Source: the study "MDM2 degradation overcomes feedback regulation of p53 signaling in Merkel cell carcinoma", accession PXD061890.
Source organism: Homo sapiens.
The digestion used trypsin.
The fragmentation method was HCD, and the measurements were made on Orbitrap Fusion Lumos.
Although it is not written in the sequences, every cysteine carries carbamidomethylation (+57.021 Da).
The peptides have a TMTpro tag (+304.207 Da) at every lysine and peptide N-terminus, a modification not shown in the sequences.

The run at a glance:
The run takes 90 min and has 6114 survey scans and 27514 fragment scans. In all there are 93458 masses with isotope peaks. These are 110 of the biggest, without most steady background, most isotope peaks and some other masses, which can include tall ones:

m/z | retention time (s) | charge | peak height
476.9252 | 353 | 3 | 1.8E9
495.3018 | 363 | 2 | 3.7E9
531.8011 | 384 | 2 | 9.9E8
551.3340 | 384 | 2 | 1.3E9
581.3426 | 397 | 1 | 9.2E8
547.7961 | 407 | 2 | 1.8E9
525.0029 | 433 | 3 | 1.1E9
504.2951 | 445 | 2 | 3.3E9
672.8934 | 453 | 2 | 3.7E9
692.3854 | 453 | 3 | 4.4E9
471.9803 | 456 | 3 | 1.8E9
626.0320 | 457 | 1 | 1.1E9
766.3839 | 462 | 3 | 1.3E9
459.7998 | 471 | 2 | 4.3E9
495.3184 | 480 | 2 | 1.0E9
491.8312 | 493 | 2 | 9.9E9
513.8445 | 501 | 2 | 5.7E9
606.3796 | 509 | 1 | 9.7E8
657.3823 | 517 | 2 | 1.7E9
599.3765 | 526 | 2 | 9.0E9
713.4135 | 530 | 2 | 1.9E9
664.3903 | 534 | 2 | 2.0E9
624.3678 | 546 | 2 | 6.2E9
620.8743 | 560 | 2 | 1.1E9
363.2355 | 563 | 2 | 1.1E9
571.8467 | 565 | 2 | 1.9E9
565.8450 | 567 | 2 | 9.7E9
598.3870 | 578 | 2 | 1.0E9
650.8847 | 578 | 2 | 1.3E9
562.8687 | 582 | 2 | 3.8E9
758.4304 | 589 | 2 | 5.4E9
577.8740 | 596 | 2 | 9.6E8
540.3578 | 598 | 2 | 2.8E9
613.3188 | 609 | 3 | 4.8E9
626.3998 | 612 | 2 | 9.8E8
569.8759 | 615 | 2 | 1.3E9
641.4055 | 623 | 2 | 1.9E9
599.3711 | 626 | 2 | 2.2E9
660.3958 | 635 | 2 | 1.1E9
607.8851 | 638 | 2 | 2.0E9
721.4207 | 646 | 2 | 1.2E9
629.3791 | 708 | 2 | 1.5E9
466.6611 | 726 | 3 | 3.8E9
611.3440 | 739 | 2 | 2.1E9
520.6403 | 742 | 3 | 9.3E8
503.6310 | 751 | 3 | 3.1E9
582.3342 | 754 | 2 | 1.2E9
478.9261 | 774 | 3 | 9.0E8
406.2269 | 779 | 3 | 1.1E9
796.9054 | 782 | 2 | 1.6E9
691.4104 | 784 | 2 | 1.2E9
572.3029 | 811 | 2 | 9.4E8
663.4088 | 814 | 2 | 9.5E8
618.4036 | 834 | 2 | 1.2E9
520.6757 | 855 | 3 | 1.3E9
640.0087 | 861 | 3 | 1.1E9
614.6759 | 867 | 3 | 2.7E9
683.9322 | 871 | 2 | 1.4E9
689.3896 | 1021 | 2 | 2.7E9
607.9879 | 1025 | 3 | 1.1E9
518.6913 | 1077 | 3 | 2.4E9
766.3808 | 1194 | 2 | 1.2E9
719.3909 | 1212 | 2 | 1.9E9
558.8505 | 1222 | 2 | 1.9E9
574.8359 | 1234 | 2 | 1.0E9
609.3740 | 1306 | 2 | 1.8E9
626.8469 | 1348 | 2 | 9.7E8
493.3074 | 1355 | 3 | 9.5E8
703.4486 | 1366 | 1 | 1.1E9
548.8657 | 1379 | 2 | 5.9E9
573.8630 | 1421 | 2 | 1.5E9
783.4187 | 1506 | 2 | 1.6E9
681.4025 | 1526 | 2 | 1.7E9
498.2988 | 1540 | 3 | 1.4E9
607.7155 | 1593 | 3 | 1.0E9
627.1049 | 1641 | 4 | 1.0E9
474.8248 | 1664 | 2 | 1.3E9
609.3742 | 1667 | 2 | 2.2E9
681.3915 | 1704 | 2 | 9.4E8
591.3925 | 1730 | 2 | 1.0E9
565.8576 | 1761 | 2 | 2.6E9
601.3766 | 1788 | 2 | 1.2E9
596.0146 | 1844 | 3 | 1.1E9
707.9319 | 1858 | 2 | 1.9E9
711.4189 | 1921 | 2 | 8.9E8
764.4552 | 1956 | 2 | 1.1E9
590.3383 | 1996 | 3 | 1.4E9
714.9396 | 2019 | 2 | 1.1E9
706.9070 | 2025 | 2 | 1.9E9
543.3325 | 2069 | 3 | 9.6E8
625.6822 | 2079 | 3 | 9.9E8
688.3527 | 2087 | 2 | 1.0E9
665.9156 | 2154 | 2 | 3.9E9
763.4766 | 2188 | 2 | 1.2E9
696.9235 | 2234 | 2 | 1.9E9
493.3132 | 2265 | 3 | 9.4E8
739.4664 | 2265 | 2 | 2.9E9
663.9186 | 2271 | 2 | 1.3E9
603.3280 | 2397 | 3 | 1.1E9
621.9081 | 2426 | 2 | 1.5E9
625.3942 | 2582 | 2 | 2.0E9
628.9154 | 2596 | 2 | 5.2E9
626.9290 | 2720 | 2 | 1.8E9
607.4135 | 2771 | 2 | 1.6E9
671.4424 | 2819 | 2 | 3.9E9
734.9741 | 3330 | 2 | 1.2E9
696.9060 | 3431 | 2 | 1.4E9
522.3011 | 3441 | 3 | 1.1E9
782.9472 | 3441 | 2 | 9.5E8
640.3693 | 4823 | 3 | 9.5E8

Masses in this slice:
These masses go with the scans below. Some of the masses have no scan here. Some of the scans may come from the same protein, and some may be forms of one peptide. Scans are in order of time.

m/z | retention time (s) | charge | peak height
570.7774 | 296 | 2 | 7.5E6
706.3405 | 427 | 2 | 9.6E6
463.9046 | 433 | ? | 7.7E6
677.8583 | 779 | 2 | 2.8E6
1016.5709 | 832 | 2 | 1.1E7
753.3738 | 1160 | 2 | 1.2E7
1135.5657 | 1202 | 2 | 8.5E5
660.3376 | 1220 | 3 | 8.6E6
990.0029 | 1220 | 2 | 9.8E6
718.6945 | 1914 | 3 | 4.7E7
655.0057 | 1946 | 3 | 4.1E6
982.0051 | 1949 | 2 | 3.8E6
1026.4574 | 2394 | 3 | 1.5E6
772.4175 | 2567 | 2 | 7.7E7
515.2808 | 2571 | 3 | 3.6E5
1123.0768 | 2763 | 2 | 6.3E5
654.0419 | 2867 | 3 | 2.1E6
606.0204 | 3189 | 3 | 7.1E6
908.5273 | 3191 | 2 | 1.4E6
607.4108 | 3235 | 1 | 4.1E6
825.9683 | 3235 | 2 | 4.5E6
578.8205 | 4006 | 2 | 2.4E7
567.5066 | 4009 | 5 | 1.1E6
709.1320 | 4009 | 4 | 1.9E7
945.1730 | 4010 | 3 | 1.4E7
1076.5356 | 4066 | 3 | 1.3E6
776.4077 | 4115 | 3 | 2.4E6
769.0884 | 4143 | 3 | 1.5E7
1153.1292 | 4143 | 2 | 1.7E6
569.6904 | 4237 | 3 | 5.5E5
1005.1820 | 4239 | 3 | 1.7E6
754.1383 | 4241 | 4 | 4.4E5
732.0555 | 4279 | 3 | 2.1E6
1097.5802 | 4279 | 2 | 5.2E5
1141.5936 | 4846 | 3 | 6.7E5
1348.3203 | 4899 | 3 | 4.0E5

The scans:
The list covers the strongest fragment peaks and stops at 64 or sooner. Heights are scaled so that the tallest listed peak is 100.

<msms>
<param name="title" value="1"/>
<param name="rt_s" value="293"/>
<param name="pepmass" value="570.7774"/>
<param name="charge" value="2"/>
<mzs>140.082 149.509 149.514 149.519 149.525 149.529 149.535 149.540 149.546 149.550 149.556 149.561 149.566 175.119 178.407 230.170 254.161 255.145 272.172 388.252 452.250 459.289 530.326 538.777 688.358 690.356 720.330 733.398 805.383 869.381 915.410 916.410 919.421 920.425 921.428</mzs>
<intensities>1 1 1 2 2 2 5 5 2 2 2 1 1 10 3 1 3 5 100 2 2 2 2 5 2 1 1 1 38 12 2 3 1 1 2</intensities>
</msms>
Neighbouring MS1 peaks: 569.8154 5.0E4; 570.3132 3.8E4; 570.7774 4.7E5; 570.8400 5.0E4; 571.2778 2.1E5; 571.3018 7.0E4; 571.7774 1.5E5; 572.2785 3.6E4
Labelled peaks:
mz,ion
175.119,y1+
272.172,y2+
452.250,b1+
869.381,b5+
254.161,y2-H2O+
255.145,y2-NH3+
459.289,b2-CH4SO+
530.326,b3-CH4SO+
690.356,b4-CH4SO+
805.383,b5-CH4SO+
538.777,precursor-CH4SO++
Likeliest peptide: M(ox)AACDPR
P(correct): 95%
From: Tubulin beta chain (TUBB, P07437) (or a close relative)

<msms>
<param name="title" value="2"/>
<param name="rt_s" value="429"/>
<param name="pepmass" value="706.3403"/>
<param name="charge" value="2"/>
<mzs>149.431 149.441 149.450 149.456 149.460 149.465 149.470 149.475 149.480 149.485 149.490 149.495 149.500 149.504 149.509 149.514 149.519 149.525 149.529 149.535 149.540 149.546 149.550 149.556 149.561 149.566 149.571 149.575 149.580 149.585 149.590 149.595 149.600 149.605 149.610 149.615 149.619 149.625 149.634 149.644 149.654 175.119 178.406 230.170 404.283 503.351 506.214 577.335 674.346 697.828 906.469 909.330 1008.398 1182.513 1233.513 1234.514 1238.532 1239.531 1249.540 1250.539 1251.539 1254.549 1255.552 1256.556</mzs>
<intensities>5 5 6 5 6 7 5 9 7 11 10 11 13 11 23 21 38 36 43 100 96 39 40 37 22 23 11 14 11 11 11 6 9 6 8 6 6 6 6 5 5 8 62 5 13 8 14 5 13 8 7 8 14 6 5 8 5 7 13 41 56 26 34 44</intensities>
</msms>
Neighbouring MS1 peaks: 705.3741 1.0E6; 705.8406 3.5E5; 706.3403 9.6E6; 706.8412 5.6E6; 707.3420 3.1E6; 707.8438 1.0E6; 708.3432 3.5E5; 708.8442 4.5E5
Labelled peaks:
mz,ion
175.119,y1+
506.214,y4+
909.330,y7+
1008.398,y8+
404.283,b1+
503.351,b2+
906.469,b5+
697.828,precursor-NH3++
Likeliest peptide: VVCNECGNR
P(correct): 55%
From: Transcription elongation factor A protein 1 (TCEA1, P23193) (or a close relative), if the peptide is right

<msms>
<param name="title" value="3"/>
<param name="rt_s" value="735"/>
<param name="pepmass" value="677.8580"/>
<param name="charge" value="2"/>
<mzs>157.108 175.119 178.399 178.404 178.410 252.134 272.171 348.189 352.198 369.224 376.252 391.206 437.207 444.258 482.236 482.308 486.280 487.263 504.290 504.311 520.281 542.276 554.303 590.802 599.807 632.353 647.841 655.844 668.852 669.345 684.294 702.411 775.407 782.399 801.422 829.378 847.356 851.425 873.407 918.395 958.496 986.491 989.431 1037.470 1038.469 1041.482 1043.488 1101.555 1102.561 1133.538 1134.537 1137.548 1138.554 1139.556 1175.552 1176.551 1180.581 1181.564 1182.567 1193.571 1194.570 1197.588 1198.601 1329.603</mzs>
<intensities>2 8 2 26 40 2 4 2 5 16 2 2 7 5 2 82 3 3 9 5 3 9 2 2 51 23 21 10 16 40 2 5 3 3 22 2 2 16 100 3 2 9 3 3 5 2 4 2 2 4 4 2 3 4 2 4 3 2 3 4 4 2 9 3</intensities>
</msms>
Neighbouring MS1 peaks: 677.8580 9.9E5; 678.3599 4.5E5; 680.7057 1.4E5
Labelled peaks:
mz,ion
175.119,y1+
272.171,y2+
369.224,y3+
482.308,y4+
873.407,b5+
986.491,b6+
157.108,y1-H2O+
352.198,y3-NH3+
958.496,a6+
668.852,precursor-H2O++
669.345,precursor-NH3++
Likeliest peptide: TAVCDIPPR with a sodium ion in place of a proton (+21.982 Da) (unlocalised)
P(correct): 90%
From: Tubulin beta chain (TUBB, P07437) (or a close relative)

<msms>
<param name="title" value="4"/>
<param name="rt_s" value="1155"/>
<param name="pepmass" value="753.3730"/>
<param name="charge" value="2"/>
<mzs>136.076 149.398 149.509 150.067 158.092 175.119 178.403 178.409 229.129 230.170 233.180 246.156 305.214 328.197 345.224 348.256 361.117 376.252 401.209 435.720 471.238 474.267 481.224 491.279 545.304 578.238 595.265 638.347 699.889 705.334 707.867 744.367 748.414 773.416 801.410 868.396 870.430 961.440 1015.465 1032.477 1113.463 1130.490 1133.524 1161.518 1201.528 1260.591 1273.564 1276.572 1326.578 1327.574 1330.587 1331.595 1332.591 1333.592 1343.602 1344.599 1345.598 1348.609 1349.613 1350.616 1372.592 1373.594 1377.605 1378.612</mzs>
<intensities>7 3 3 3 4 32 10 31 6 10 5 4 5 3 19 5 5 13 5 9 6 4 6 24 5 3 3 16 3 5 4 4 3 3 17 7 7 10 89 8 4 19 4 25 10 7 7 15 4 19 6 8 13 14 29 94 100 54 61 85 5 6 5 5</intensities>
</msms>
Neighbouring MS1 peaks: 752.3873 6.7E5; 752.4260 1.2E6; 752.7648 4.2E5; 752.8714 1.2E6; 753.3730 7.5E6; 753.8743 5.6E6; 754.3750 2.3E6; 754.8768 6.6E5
Labelled peaks:
mz,ion
175.119,y1+
246.156,y2+
345.224,y3+
474.267,y4+
545.304,y5+
705.334,y6+
868.396,y7+
1015.465,y8+
1130.490,y9+
376.252,b1+
491.279,b2+
638.347,b3+
801.410,b4+
961.440,b5+
1032.477,b6+
1161.518,b7+
1260.591,b8+
158.092,y1-NH3+
229.129,y2-NH3+
328.197,y3-NH3+
1113.463,y9-NH3+
348.256,a1+
773.416,a4+
1133.524,a7+
744.367,precursor-H2O++
361.117,int. CAE
136.076,Y immonium
305.214,tag ion
Likeliest peptide: ADFYCAEVAR
P(correct): 99%
From: Coiled-coil domain-containing protein 97 (CCDC97, Q96F63)

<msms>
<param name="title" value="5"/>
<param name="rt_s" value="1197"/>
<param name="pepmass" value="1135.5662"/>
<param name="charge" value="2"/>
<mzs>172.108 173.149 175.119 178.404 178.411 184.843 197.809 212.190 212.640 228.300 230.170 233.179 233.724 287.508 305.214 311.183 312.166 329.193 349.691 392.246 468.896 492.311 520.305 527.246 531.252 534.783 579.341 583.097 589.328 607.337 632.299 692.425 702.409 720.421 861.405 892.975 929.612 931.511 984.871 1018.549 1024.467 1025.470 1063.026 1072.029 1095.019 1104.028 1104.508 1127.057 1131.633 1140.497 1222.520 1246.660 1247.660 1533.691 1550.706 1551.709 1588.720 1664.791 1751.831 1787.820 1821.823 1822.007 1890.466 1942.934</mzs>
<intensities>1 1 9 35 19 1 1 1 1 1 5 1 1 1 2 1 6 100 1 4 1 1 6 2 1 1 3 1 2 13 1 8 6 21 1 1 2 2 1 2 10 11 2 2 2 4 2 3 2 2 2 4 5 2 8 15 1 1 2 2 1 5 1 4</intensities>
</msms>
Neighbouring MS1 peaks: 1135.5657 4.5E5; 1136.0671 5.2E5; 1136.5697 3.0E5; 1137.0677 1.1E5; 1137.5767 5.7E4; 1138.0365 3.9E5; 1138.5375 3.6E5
Labelled peaks:
mz,ion
175.119,y1+
329.193,y3+
531.252,y5+
632.299,y6+
861.405,y8+
1024.467,y9+
1550.706,y14+
392.246,b1+
520.305,b2+
607.337,b3+
720.421,b4+
931.511,b6+
1018.549,b7+
1131.633,b8+
1246.660,b9+
311.183,y3-H2O+
312.166,y3-NH3+
1533.691,y14-NH3+
589.328,b3-H2O+
702.409,b4-H2O+
492.311,a2+
579.341,a3+
692.425,a4+
1127.057,precursor-NH3++
527.246,int. PNSLD
305.214,tag ion
1025.470,y9+ isotope
1247.660,b9+ isotope
Likeliest peptide: SQSLPNSLDYTQTSDPGR
P(correct): 99%
From: Regulator of microtubule dynamics protein 3 (RMDN3, Q96TC7)

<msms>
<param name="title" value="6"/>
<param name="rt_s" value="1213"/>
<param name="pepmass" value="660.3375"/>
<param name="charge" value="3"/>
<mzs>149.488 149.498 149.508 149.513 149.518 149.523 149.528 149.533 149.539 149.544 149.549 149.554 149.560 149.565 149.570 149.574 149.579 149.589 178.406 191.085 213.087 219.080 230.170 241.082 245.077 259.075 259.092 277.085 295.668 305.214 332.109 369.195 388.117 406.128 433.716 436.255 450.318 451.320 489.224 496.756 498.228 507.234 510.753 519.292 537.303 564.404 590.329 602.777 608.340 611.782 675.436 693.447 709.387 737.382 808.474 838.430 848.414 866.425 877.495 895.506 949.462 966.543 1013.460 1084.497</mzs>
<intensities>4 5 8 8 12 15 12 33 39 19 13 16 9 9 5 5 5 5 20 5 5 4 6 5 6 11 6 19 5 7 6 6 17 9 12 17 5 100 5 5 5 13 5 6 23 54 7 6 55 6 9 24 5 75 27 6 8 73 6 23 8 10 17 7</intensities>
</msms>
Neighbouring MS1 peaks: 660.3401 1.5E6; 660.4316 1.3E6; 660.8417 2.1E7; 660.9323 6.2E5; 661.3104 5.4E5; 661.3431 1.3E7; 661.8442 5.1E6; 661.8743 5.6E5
Labelled peaks:
mz,ion
451.320,y1+
564.404,y2+
693.447,y3+
808.474,y4+
895.506,y5+
966.543,y6+
436.255,b1+
537.303,b2+
608.340,b3+
737.382,b4+
866.425,b5+
1013.460,b6+
1084.497,b7+
675.436,y3-H2O+
877.495,y5-H2O+
519.292,b2-H2O+
590.329,b3-H2O+
848.414,b5-H2O+
949.462,b6-CH4SO+
709.387,a4+
838.430,a5+
191.085,int. M(ox)A-CO
219.080,int. M(ox)A
241.082,int. EE-H2O
245.077,int. DE
259.075,int. EM(ox)-H2O
259.092,int. EE
277.085,int. EM(ox)
332.109,int. SDE
388.117,int. EEM(ox)-H2O
406.128,int. EEM(ox)
305.214,tag ion
Likeliest peptide: MTAEEM(ox)ASDELK
P(correct): 99%
From: Transcription elongation factor A protein 1 (TCEA1, P23193)

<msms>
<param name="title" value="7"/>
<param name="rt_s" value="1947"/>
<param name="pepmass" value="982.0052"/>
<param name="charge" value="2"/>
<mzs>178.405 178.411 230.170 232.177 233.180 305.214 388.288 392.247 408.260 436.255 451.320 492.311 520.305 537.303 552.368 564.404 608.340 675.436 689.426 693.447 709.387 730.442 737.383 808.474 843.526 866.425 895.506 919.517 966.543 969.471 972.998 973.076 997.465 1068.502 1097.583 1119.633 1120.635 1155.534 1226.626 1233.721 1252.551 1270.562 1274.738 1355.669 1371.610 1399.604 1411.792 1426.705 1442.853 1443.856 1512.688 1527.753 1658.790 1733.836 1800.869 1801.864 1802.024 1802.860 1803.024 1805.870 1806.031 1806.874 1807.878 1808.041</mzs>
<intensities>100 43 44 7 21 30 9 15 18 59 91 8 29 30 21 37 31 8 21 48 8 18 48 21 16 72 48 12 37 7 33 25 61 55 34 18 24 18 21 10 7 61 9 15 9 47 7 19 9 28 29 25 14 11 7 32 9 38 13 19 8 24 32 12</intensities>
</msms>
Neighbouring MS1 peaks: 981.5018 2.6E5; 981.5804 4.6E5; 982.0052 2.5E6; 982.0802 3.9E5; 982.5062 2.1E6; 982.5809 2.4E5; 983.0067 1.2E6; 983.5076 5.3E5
Relative to scan 6, the neutral mass is about 15.99 Da lighter. Recurring here: that scan's b4+, b5+, y1+, y2+, y3+, y4+, y5+ and y6+. Moved by the same mass: scan 6's b6+ to 997.465, b7+ to 1068.502.
Labelled peaks:
mz,ion
451.320,y1+
564.404,y2+
693.447,y3+
808.474,y4+
895.506,y5+
966.543,y6+
1097.583,y7+
1226.626,y8+
1355.669,y9+
1426.705,y10+
1527.753,y11+
436.255,b1+
537.303,b2+
608.340,b3+
737.383,b4+
866.425,b5+
997.465,b6+
1068.502,b7+
1155.534,b8+
1270.562,b9+
1399.604,b10+
1512.688,b11+
675.436,y3-H2O+
1252.551,b9-H2O+
408.260,a1+
709.387,a4+
969.471,a6+
1371.610,a10+
972.998,precursor-H2O++
305.214,tag ion
Likeliest peptide: MTAEEMASDELK
P(correct): 99%
From: Transcription elongation factor A protein 1 (TCEA1, P23193)

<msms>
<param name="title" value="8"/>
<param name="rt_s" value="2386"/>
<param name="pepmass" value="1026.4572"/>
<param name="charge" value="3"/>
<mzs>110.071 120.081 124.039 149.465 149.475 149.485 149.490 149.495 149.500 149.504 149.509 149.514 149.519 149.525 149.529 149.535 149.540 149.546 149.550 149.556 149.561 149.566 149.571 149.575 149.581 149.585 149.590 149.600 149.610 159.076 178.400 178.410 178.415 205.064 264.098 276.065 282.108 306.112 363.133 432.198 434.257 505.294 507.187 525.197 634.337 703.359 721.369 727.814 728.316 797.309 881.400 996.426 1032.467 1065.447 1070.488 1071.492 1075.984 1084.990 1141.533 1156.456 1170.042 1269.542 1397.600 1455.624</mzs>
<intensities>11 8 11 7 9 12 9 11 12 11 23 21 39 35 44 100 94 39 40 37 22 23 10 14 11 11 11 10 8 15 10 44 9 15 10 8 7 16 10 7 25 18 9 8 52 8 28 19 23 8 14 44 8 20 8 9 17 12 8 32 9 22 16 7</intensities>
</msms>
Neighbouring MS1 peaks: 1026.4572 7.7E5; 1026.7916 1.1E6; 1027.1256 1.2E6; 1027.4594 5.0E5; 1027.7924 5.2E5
Labelled peaks:
mz,ion
525.197,y6+
797.309,y10+
434.257,b1+
505.294,b2+
634.337,b3+
721.369,b4+
881.400,b5+
996.426,b6+
1156.456,b7+
1269.542,b8+
1397.600,b9+
159.076,y2-H2O+
306.112,y3-H2O+
363.133,y4-H2O+
507.187,y6-H2O+
1070.488,y13-CH4SO+
703.359,b4-H2O+
1032.467,b15-NH3++
1075.984,b16-NH3++
110.071,H immonium
120.081,F immonium
1071.492,y13-CH4SO+ isotope
Likeliest peptide: EAESCDCLQGFQLTHSLGGGTGSGM(ox)GT
P(correct): 90%
From: Tubulin beta chain (TUBB, P07437) (or a close relative)

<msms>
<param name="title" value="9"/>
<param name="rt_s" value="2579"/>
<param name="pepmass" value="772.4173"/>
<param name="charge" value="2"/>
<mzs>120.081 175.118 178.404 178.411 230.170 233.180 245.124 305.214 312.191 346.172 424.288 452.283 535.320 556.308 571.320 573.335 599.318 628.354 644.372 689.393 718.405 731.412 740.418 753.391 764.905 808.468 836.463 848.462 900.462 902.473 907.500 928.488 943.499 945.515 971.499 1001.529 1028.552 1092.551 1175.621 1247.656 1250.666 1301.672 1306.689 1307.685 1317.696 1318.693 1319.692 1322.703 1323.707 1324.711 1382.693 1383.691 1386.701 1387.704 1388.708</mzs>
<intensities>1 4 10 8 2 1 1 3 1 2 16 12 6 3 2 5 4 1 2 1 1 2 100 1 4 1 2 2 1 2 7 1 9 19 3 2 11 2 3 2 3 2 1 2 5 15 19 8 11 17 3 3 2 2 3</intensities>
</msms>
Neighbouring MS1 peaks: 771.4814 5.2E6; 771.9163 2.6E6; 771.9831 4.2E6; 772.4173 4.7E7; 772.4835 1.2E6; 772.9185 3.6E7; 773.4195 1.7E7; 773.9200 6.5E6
Labelled peaks:
mz,ion
175.118,y1+
573.335,y5+
644.372,y6+
848.462,y8+
945.515,y9+
1092.551,y10+
452.283,b1+
599.318,b2+
753.391,b4+
900.462,b5+
971.499,b6+
245.124,y2-NH3+
346.172,y3-NH3+
556.308,y5-NH3+
928.488,y9-NH3+
1028.552,y10-CH4SO+
535.320,b2-CH4SO+
689.393,b4-CH4SO+
836.463,b5-CH4SO+
907.500,b6-CH4SO+
424.288,a1+
571.320,a2+
943.499,a6+
740.418,precursor-CH4SO++
312.191,int. PLT
120.081,F immonium
305.214,tag ion
Likeliest peptide: FM(ox)PGFAPLTSR
P(correct): 99%
From: Tubulin beta chain (TUBB, P07437) (or a close relative)

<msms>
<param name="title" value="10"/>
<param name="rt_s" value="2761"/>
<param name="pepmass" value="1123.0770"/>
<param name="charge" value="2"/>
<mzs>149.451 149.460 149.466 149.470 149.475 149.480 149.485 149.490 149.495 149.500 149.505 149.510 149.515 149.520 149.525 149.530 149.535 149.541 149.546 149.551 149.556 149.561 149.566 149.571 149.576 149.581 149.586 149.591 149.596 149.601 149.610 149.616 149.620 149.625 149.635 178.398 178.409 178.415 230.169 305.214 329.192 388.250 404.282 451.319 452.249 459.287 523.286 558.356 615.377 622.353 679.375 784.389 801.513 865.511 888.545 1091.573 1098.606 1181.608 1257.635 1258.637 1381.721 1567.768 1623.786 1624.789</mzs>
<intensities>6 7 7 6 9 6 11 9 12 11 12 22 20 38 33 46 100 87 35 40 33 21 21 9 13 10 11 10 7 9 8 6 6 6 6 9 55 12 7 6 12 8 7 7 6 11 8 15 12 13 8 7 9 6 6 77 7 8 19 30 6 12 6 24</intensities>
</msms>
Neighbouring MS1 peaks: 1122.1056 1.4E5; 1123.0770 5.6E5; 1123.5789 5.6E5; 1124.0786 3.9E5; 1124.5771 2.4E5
Labelled peaks:
mz,ion
329.192,y3+
1257.635,y12+
1623.786,y16+
452.249,b1+
523.286,b2+
622.353,b3+
679.375,b4+
459.287,b2-CH4SO+
558.356,b3-CH4SO+
615.377,b4-CH4SO+
305.214,tag ion
1258.637,y12+ isotope
Likeliest peptide: M(ox)AVGPPDCPVGGPLTFPGR
P(correct): 90%
From: INO80 complex subunit E (INO80E, Q8NBZ0)

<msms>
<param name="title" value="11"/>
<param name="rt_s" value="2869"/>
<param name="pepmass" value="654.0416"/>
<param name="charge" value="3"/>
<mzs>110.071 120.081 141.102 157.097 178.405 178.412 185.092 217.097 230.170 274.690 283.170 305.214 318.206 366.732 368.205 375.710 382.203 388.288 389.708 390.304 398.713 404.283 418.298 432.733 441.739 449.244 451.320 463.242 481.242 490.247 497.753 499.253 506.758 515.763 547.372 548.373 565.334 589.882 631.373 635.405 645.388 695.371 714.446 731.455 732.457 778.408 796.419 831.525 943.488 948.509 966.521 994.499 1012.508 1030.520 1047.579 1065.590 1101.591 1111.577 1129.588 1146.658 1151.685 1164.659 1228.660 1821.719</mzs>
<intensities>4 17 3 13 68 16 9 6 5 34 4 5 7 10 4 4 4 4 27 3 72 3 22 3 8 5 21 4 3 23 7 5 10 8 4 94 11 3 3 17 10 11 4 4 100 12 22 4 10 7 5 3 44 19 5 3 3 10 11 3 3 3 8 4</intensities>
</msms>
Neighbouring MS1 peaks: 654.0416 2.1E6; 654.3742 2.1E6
Labelled peaks:
mz,ion
451.320,y1+
548.373,y2+
274.690,y2++
635.405,y3+
318.206,y3++
732.457,y4+
366.732,y4++
831.525,y5+
418.298,b1+
695.371,b3+
796.419,b4+
943.488,b5+
1030.520,b6+
1129.588,b7+
1228.660,b8+
714.446,y4-H2O+
778.408,b4-H2O+
1012.508,b6-H2O+
1111.577,b7-H2O+
390.304,a1+
1101.591,a7+
157.097,int. PS-CO
185.092,int. PS
120.081,F immonium
305.214,tag ion
Likeliest peptide: IM(diox)NTFSVVPSPK
P(correct): 90%
From: Tubulin beta chain (TUBB, P07437) (or a close relative)

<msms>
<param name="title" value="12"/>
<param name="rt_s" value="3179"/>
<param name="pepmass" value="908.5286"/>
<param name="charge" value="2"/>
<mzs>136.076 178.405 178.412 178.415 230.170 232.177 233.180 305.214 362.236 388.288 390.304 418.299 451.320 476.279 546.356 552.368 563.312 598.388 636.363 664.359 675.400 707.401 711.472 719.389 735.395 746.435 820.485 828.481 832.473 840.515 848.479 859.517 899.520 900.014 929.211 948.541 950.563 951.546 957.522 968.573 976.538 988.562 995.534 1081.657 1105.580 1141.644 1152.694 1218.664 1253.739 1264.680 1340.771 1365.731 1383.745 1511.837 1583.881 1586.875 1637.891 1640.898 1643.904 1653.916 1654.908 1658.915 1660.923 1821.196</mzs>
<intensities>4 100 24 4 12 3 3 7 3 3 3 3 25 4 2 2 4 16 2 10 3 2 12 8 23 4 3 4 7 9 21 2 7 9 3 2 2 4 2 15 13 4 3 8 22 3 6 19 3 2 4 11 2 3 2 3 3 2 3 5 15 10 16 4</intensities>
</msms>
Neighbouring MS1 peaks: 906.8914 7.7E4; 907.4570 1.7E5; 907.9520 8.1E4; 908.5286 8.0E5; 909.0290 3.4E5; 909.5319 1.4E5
Labelled peaks:
mz,ion
451.320,y1+
598.388,y2+
711.472,y3+
840.515,y4+
968.573,y5+
1081.657,y6+
1152.694,y7+
1253.739,y8+
1340.771,y9+
362.236,b1+
476.279,b2+
563.312,b3+
664.359,b4+
735.395,b5+
848.479,b6+
976.538,b7+
1105.580,b8+
1218.664,b9+
1365.731,b10+
950.563,y5-H2O+
951.546,y5-NH3+
636.363,a4+
707.401,a5+
820.485,a6+
948.541,a7+
899.520,precursor-H2O++
900.014,precursor-NH3++
305.214,tag ion
Likeliest peptide: GNSTAIQELFK
P(correct): 99%
From: Tubulin beta chain (TUBB, P07437) (or a close relative)

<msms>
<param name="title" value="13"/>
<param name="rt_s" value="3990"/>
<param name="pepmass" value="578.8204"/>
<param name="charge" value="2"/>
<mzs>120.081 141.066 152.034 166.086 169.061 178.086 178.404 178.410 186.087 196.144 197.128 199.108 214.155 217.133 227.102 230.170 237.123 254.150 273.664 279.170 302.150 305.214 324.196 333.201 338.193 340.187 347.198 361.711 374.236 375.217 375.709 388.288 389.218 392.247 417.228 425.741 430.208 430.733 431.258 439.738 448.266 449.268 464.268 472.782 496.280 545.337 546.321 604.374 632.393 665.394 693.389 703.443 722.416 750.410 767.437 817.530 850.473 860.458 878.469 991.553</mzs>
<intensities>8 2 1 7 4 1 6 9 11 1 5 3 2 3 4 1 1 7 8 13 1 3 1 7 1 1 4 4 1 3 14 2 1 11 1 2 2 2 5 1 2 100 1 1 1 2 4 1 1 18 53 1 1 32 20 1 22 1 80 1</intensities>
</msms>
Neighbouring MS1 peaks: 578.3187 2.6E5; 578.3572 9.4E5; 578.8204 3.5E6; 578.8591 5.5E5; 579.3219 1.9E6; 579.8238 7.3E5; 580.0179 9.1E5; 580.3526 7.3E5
Labelled peaks:
mz,ion
166.086,y1+
279.170,y2+
392.247,b1+
449.268,b2+
546.321,b3+
693.389,b4+
750.410,b5+
878.469,b6+
991.553,b7+
389.218,y3-H2O+
431.258,b2-H2O+
860.458,b6-H2O+
665.394,a4+
722.416,a5+
850.473,a6+
186.087,int. GQ
302.150,int. GPF
430.208,int. PFGQ
120.081,F immonium
305.214,tag ion
Likeliest peptide: SGPFGQIF
P(correct): 50%
Runners-up: SGPFGQLF 50%
From: Tubulin beta chain (TUBB, P07437) (or a close relative)

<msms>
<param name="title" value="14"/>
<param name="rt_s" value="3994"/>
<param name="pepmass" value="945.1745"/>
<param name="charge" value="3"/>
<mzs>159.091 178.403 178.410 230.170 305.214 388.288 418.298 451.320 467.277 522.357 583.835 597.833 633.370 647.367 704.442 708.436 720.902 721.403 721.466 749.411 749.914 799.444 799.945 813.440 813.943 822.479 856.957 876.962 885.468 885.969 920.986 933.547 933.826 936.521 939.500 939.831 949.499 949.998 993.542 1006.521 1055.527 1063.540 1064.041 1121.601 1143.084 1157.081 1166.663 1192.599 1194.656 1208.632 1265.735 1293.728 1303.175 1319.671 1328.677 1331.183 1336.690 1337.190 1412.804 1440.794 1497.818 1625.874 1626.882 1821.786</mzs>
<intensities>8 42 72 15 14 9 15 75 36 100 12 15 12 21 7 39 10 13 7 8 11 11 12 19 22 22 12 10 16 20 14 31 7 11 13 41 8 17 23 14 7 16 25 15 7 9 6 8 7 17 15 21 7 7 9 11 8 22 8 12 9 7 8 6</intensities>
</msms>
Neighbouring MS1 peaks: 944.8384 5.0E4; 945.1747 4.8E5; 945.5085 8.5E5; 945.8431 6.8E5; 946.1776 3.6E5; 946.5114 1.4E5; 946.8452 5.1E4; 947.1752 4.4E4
Labelled peaks:
mz,ion
451.320,y1+
522.357,y2+
708.436,y3+
822.479,y4+
936.521,y5+
993.542,y6+
1121.601,y8+
1208.632,y9+
1336.690,y10+
418.298,b1+
721.466,b3+
933.547,b5+
467.277,b5++
1194.656,b7+
597.833,b7++
1293.728,b8+
647.367,b8++
1440.794,b9+
720.902,b9++
1497.818,b10+
749.411,b10++
1625.874,b11+
813.440,b11++
856.957,b12++
885.468,b13++
920.986,b14++
949.499,b15++
1006.521,b16++
1063.540,b17++
1319.671,y10-NH3+
704.442,b3-NH3+
876.962,b13-NH3++
1166.663,a7+
1265.735,a8+
1412.804,a9+
939.500,precursor-NH3+++
159.091,W immonium
305.214,tag ion
721.403,b9++ isotope
749.914,b10++ isotope
813.943,b11++ isotope
885.969,b13++ isotope
939.831,precursor-NH3+++ isotope
949.998,b15++ isotope
1064.041,b17++ isotope
1626.882,b11+ isotope
Likeliest peptide: IFRPDNFVFGQSGAGNNWAK
P(correct): 99%
From: Tubulin beta chain (TUBB, P07437) (or a close relative)

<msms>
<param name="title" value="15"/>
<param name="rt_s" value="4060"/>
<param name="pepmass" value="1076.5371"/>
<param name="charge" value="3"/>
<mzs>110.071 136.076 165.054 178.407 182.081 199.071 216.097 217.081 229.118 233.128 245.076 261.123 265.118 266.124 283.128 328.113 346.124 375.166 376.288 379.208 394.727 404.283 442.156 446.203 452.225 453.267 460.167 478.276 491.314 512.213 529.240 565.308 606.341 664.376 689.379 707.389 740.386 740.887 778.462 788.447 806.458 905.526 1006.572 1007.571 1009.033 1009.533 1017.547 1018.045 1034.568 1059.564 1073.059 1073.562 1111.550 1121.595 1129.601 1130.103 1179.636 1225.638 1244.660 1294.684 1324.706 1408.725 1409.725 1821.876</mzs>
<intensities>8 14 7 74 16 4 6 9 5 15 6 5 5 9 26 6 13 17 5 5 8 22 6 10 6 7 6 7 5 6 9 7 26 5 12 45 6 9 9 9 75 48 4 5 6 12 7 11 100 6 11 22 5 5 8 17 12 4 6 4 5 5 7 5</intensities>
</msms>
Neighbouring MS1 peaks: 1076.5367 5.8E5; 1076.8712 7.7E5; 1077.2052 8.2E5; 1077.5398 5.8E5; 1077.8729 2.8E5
Labelled peaks:
mz,ion
182.081,y1+
283.128,y2+
404.283,b1+
491.314,b2+
606.341,b3+
707.389,b4+
806.458,b5+
905.526,b6+
1034.568,b7+
1294.684,b9+
1408.725,b10+
1009.033,b16++
1073.059,b17++
1129.601,b18++
265.118,y2-H2O+
689.379,b4-H2O+
788.447,b5-H2O+
376.288,a1+
778.462,a5+
1006.572,a7+
199.071,int. DT-H2O
216.097,int. NT
217.081,int. DT
229.118,int. VE
233.128,int. PY-CO
245.076,int. DE
261.123,int. PY
266.124,int. HQ
328.113,int. TDE-H2O
346.124,int. TDE
375.166,int. PYN
379.208,int. HQL
446.203,int. PYNA
452.225,int. SVHQ
460.167,int. ENTD
478.276,int. VHQL
110.071,H immonium
136.076,Y immonium
1007.571,a7+ isotope
1009.533,b16++ isotope
1073.562,b17++ isotope
1130.103,b18++ isotope
1409.725,b10+ isotope
Likeliest peptide: VSDTVVEPYNATLSVHQLVENTDETY
P(correct): 99%
From: Tubulin beta chain (TUBB, P07437) (or a close relative)

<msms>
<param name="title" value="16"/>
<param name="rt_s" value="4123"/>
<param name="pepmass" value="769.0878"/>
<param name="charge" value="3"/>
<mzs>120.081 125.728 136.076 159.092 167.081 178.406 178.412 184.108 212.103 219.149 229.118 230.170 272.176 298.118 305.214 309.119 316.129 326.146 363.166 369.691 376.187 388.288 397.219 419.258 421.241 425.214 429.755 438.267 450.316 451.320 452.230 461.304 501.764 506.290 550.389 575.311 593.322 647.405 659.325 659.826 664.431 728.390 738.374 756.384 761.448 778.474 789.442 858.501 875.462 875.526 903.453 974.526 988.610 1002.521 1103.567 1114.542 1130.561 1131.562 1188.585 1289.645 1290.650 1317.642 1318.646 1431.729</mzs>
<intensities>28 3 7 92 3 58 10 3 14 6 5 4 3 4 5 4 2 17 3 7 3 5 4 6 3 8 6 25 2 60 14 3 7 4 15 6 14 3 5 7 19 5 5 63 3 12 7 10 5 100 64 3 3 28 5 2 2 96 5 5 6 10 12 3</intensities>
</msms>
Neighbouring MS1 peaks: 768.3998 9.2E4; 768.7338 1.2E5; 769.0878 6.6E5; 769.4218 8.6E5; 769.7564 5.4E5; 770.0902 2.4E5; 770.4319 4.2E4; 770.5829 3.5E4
Labelled peaks:
mz,ion
451.320,y1+
550.389,y2+
664.431,y3+
778.474,y4+
875.526,y5+
438.267,y5++
988.610,y6+
419.258,b1+
506.290,b2+
593.322,b3+
756.384,b4+
903.453,b5+
1002.521,b6+
1131.562,b7+
1317.642,b8+
647.405,y3-NH3+
761.448,y4-NH3+
858.501,y5-NH3+
429.755,y5-NH3++
575.311,b3-H2O+
738.374,b4-H2O+
1114.542,b7-NH3+
728.390,a4+
875.462,a5+
974.526,a6+
1103.567,a7+
1289.645,a8+
184.108,int. PN-CO
212.103,int. PN
229.118,int. VE
298.118,int. EW-H2O
316.129,int. EW
326.146,int. PNN
376.187,int. FVE
425.214,int. PNNV
120.081,F immonium
136.076,Y immonium
159.092,W immonium
305.214,tag ion
1290.650,a8+ isotope
1318.646,b8+ isotope
Likeliest peptide: NSSYFVEWIPNNVK
P(correct): 99%
From: Tubulin beta chain (TUBB, P07437) (or a close relative)

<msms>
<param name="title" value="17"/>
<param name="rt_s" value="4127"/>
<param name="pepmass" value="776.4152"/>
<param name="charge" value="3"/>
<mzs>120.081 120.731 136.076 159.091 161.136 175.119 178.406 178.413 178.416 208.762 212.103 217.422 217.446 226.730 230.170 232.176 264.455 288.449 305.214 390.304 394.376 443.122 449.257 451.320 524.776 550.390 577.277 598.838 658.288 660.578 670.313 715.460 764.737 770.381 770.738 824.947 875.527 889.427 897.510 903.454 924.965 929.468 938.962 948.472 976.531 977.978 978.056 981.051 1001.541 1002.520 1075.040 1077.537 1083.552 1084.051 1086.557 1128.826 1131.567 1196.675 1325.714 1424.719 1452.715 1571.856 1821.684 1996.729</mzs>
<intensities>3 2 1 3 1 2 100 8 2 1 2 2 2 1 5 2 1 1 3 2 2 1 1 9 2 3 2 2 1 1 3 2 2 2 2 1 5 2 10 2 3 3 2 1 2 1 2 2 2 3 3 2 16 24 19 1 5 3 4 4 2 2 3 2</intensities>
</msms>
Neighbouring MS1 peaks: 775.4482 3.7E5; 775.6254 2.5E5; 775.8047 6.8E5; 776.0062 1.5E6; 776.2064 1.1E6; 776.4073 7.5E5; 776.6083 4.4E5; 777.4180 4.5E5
Labelled peaks: no assignments
Likeliest peptide: unassigned

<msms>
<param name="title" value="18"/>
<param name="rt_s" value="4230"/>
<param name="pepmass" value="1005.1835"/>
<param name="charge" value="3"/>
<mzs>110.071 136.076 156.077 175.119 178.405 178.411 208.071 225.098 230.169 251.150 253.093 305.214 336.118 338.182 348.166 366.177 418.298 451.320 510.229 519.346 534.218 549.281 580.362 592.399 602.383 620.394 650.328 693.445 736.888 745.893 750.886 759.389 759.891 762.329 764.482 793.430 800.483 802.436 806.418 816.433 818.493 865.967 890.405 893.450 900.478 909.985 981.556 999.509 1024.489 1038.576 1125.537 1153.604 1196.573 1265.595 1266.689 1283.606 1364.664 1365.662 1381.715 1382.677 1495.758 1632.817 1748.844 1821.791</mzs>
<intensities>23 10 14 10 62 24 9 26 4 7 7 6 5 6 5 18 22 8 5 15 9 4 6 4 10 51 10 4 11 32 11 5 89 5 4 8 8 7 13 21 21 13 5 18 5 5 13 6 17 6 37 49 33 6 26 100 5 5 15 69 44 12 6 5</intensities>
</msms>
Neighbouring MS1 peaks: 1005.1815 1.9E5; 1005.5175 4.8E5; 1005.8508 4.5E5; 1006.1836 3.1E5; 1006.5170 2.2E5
Labelled peaks:
mz,ion
175.119,y1+
549.281,y4+
650.328,y5+
806.418,y7+
893.450,y8+
1024.489,y9+
1125.537,y10+
1196.573,y11+
1283.606,y12+
1382.677,y13+
1495.758,y14+
1632.817,y15+
418.298,b1+
519.346,b2+
620.394,b3+
818.493,b5+
981.556,b6+
1038.576,b7+
1153.604,b8+
1266.689,b9+
1381.715,b10+
759.891,b11++
816.433,b12++
865.967,b13++
1265.595,y12-H2O+
602.383,b3-H2O+
800.483,b5-H2O+
750.886,b11-H2O++
900.478,b14-H2O++
592.399,a3+
999.509,precursor-NH3+++
225.098,int. N(deam)H-CO
251.150,int. HL
253.093,int. N(deam)H
336.118,int. YGD
366.177,int. LN(deam)H
534.218,int. PTYGD
110.071,H immonium
136.076,Y immonium
305.214,tag ion
Likeliest peptide: LTTPTYGDLN(deam)HLVSATMSGVTTCLR
P(correct): 99%
From: Tubulin beta chain (TUBB, P07437) (or a close relative)

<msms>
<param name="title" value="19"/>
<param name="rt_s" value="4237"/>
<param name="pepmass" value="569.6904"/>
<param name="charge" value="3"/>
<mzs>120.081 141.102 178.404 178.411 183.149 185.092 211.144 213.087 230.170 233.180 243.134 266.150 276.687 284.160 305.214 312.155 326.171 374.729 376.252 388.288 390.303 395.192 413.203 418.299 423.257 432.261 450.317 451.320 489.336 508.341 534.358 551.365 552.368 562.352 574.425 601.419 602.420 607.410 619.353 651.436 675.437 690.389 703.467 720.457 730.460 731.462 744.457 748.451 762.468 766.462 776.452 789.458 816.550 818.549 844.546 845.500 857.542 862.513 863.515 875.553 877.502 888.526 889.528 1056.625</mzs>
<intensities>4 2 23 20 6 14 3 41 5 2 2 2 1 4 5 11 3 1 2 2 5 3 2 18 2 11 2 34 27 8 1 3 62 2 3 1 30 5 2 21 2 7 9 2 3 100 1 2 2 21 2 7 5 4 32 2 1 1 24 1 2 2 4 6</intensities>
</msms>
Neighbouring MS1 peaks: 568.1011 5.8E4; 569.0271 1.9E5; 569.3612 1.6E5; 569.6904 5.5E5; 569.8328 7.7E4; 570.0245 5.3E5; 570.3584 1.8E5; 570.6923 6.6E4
Labelled peaks:
mz,ion
451.320,y1+
552.368,y2+
276.687,y2++
651.436,y3+
766.462,y4+
863.515,y5+
432.261,y5++
418.299,b1+
489.336,b2+
602.420,b3+
731.462,b4+
844.546,b5+
1056.625,b7+
534.358,y2-H2O+
748.451,y4-H2O+
374.729,y4-H2O++
845.500,y5-H2O+
423.257,y5-H2O++
390.303,a1+
574.425,a3+
703.467,a4+
816.550,a5+
183.149,int. LP-CO
185.092,int. PD-CO
211.144,int. LP
213.087,int. PD
243.134,int. LE
312.155,int. PDV
326.171,int. LPD
413.203,int. PDVT
305.214,tag ion
Likeliest peptide: LALELPDVTK
P(correct): 99%
From: Regulator of microtubule dynamics protein 3 (RMDN3, Q96TC7)

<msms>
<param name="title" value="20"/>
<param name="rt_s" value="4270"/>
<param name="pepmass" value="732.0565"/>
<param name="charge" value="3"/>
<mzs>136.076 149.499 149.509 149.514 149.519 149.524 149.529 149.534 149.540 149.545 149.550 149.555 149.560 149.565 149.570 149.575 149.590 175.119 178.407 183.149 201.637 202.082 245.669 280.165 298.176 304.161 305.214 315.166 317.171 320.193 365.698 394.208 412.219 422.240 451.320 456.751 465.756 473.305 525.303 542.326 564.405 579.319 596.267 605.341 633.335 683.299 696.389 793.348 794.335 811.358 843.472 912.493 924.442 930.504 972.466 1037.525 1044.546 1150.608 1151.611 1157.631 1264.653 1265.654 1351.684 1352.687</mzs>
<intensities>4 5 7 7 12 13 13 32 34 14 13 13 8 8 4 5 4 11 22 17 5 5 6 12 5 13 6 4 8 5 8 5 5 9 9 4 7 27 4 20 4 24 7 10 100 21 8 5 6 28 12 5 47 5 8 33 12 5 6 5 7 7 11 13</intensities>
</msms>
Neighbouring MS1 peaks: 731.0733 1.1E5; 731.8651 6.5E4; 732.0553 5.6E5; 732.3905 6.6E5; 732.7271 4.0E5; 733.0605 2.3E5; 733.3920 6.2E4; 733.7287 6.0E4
Labelled peaks:
mz,ion
175.119,y1+
304.161,y2+
596.267,y4+
683.299,y5+
811.358,y6+
924.442,y7+
1037.525,y8+
1150.608,y9+
1264.653,y10+
1351.684,y11+
473.305,b2+
633.335,b3+
843.472,b5+
930.504,b6+
1044.546,b7+
1157.631,b8+
793.348,y6-H2O+
794.335,y6-NH3+
912.493,b6-H2O+
605.341,a3+
202.082,int. SN
280.165,int. PLS-H2O
298.176,int. PLS
315.166,int. LSN
412.219,int. PLSN
525.303,int. PLSNL
136.076,Y immonium
305.214,tag ion
1151.611,y9+ isotope
1265.654,y10+ isotope
1352.687,y11+ isotope
Likeliest peptide: PACPLSNLLLQSYEER
P(correct): 99%
From: Coiled-coil domain-containing protein 97 (CCDC97, Q96F63)

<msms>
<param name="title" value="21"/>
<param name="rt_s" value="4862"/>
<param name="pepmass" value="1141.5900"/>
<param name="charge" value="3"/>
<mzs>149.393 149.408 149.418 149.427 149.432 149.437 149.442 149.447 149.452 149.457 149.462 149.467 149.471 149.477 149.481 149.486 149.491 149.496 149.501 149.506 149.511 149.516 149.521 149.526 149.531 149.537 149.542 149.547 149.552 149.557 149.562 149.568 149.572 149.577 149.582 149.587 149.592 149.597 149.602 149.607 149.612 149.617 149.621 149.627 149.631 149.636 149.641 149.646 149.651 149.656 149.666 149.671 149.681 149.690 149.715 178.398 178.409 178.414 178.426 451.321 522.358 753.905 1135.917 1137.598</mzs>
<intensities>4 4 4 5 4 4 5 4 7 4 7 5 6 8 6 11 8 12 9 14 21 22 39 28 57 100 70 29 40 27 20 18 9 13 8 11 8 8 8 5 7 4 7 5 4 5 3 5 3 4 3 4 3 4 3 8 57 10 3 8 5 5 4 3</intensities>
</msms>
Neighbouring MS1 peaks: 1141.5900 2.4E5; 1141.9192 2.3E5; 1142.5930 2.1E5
Labelled peaks:
mz,ion
451.321,y1+
522.358,y2+
1137.598,y8+
753.905,b11++
1135.917,precursor-NH3+++
Likeliest peptide: SGPFGQIFRPDNFVFGQSGAGNNW(ox)AK
P(correct): 35%
From: Tubulin beta chain (TUBB, P07437) (or a close relative), if the peptide is right

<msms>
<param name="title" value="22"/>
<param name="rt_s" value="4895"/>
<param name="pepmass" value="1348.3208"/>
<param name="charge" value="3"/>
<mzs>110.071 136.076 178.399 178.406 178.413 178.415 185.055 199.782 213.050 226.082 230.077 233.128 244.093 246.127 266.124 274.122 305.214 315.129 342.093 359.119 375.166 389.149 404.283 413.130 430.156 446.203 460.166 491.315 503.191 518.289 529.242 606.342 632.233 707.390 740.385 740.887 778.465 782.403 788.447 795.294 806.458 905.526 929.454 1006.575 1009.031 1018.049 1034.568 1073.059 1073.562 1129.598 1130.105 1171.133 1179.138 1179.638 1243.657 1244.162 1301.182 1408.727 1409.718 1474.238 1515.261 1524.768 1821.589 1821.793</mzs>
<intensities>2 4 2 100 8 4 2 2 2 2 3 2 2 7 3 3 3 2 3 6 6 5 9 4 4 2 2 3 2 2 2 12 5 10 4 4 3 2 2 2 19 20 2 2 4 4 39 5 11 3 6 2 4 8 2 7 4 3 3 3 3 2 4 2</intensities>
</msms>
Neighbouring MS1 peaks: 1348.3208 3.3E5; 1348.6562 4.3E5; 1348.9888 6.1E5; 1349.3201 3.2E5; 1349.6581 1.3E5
Relative to scan 15, the neutral mass is about 815.35 Da heavier. Shared peaks include that scan's b4+, b5+, b6+, b7+, b10+, b16++, b17++ and b18++.
Labelled peaks:
mz,ion
404.283,b1+
491.315,b2+
606.342,b3+
707.390,b4+
806.458,b5+
905.526,b6+
1034.568,b7+
1408.727,b10+
1009.031,b16++
1073.059,b17++
1129.598,b18++
1179.138,b19++
1243.657,b20++
788.447,b5-H2O+
1515.261,b25-NH3++
778.465,a5+
1006.575,a7+
315.129,int. NEA
359.119,int. DNE
375.166,int. PYN
389.149,int. CID
430.156,int. DNEA
446.203,int. PYNA
460.166,int. ENTD
503.191,int. CIDN
110.071,H immonium
136.076,Y immonium
305.214,tag ion
1073.562,b17++ isotope
1130.105,b18++ isotope
1179.638,b19++ isotope
Likeliest peptide: VSDTVVEPYNATLSVHQLVENTDETYCIDNEAL
P(correct): 90%
From: Tubulin beta chain (TUBB, P07437) (or a close relative)

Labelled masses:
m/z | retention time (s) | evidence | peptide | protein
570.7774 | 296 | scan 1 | M(ox)AACDPR | TUBB (or a close relative)
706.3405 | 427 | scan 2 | VVCNECGNR (uncertain) | TCEA1 (or a close relative), if the peptide is right
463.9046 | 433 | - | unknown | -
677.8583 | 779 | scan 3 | TAVCDIPPR with a sodium ion in place of a proton (+21.982 Da); the site is not settled | TUBB (or a close relative)
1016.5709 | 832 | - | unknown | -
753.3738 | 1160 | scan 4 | ADFYCAEVAR | CCDC97
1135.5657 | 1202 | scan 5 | SQSLPNSLDYTQTSDPGR | RMDN3
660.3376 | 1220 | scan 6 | MTAEEM(ox)ASDELK | TCEA1
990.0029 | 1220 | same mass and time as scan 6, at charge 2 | MTAEEM(ox)ASDELK | TCEA1
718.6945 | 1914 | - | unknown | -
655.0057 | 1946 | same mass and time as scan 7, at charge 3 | MTAEEMASDELK | TCEA1
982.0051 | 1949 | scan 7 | MTAEEMASDELK | TCEA1
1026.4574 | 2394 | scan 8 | EAESCDCLQGFQLTHSLGGGTGSGM(ox)GT | TUBB (or a close relative)
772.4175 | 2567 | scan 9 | FM(ox)PGFAPLTSR | TUBB (or a close relative)
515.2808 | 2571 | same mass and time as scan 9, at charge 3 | FM(ox)PGFAPLTSR | TUBB (or a close relative)
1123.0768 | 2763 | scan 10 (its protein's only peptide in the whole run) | M(ox)AVGPPDCPVGGPLTFPGR | INO80E (rests on one peptide)
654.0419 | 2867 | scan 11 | IM(diox)NTFSVVPSPK | TUBB (or a close relative)
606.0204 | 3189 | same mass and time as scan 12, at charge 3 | GNSTAIQELFK | TUBB (or a close relative)
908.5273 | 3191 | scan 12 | GNSTAIQELFK | TUBB (or a close relative)
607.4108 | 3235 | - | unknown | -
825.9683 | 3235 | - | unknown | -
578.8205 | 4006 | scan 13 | SGPFGQIF (I or L uncertain) | TUBB (or a close relative)
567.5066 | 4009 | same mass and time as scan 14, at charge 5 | IFRPDNFVFGQSGAGNNWAK | TUBB (or a close relative)
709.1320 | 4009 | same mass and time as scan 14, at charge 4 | IFRPDNFVFGQSGAGNNWAK | TUBB (or a close relative)
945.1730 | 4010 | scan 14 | IFRPDNFVFGQSGAGNNWAK | TUBB (or a close relative)
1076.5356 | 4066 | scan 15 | VSDTVVEPYNATLSVHQLVENTDETY | TUBB (or a close relative)
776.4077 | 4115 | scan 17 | unknown | -
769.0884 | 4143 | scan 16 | NSSYFVEWIPNNVK | TUBB (or a close relative)
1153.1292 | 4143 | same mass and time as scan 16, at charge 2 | NSSYFVEWIPNNVK | TUBB (or a close relative)
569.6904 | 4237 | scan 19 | LALELPDVTK | RMDN3
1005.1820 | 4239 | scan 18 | LTTPTYGDLN(deam)HLVSATMSGVTTCLR | TUBB (or a close relative)
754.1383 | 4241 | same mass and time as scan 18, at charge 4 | LTTPTYGDLN(deam)HLVSATMSGVTTCLR | TUBB (or a close relative)
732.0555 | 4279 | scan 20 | PACPLSNLLLQSYEER | CCDC97
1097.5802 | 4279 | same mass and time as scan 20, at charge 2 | PACPLSNLLLQSYEER | CCDC97
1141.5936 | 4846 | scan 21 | SGPFGQIFRPDNFVFGQSGAGNNW(ox)AK (only a guess) | TUBB (or a close relative), if the peptide is right
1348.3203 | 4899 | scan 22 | VSDTVVEPYNATLSVHQLVENTDETYCIDNEAL | TUBB (or a close relative)

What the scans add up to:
- Scans 1, 3, 8, 9, 11, 12, 13, 14, 15, 16, 18 and 22: 12 peptides of Tubulin beta chain (TUBB, P07437). These scans cover residues 78-103, 123-149, 163-207, 217-241, 266-276, 300-306, 337-359 and 369-379 of its 444 residues. Each could also come from a close relative. Scan 21 may belong here too.
- Scans 4 and 20: 2 peptides of Coiled-coil domain-containing protein 97 (CCDC97, Q96F63). These scans cover residues 132-141 and 216-231 of its 343 residues.
- Scans 5 and 19: 2 peptides of Regulator of microtubule dynamics protein 3 (RMDN3, Q96TC7). These scans cover residues 44-61 and 443-452 of its 470 residues.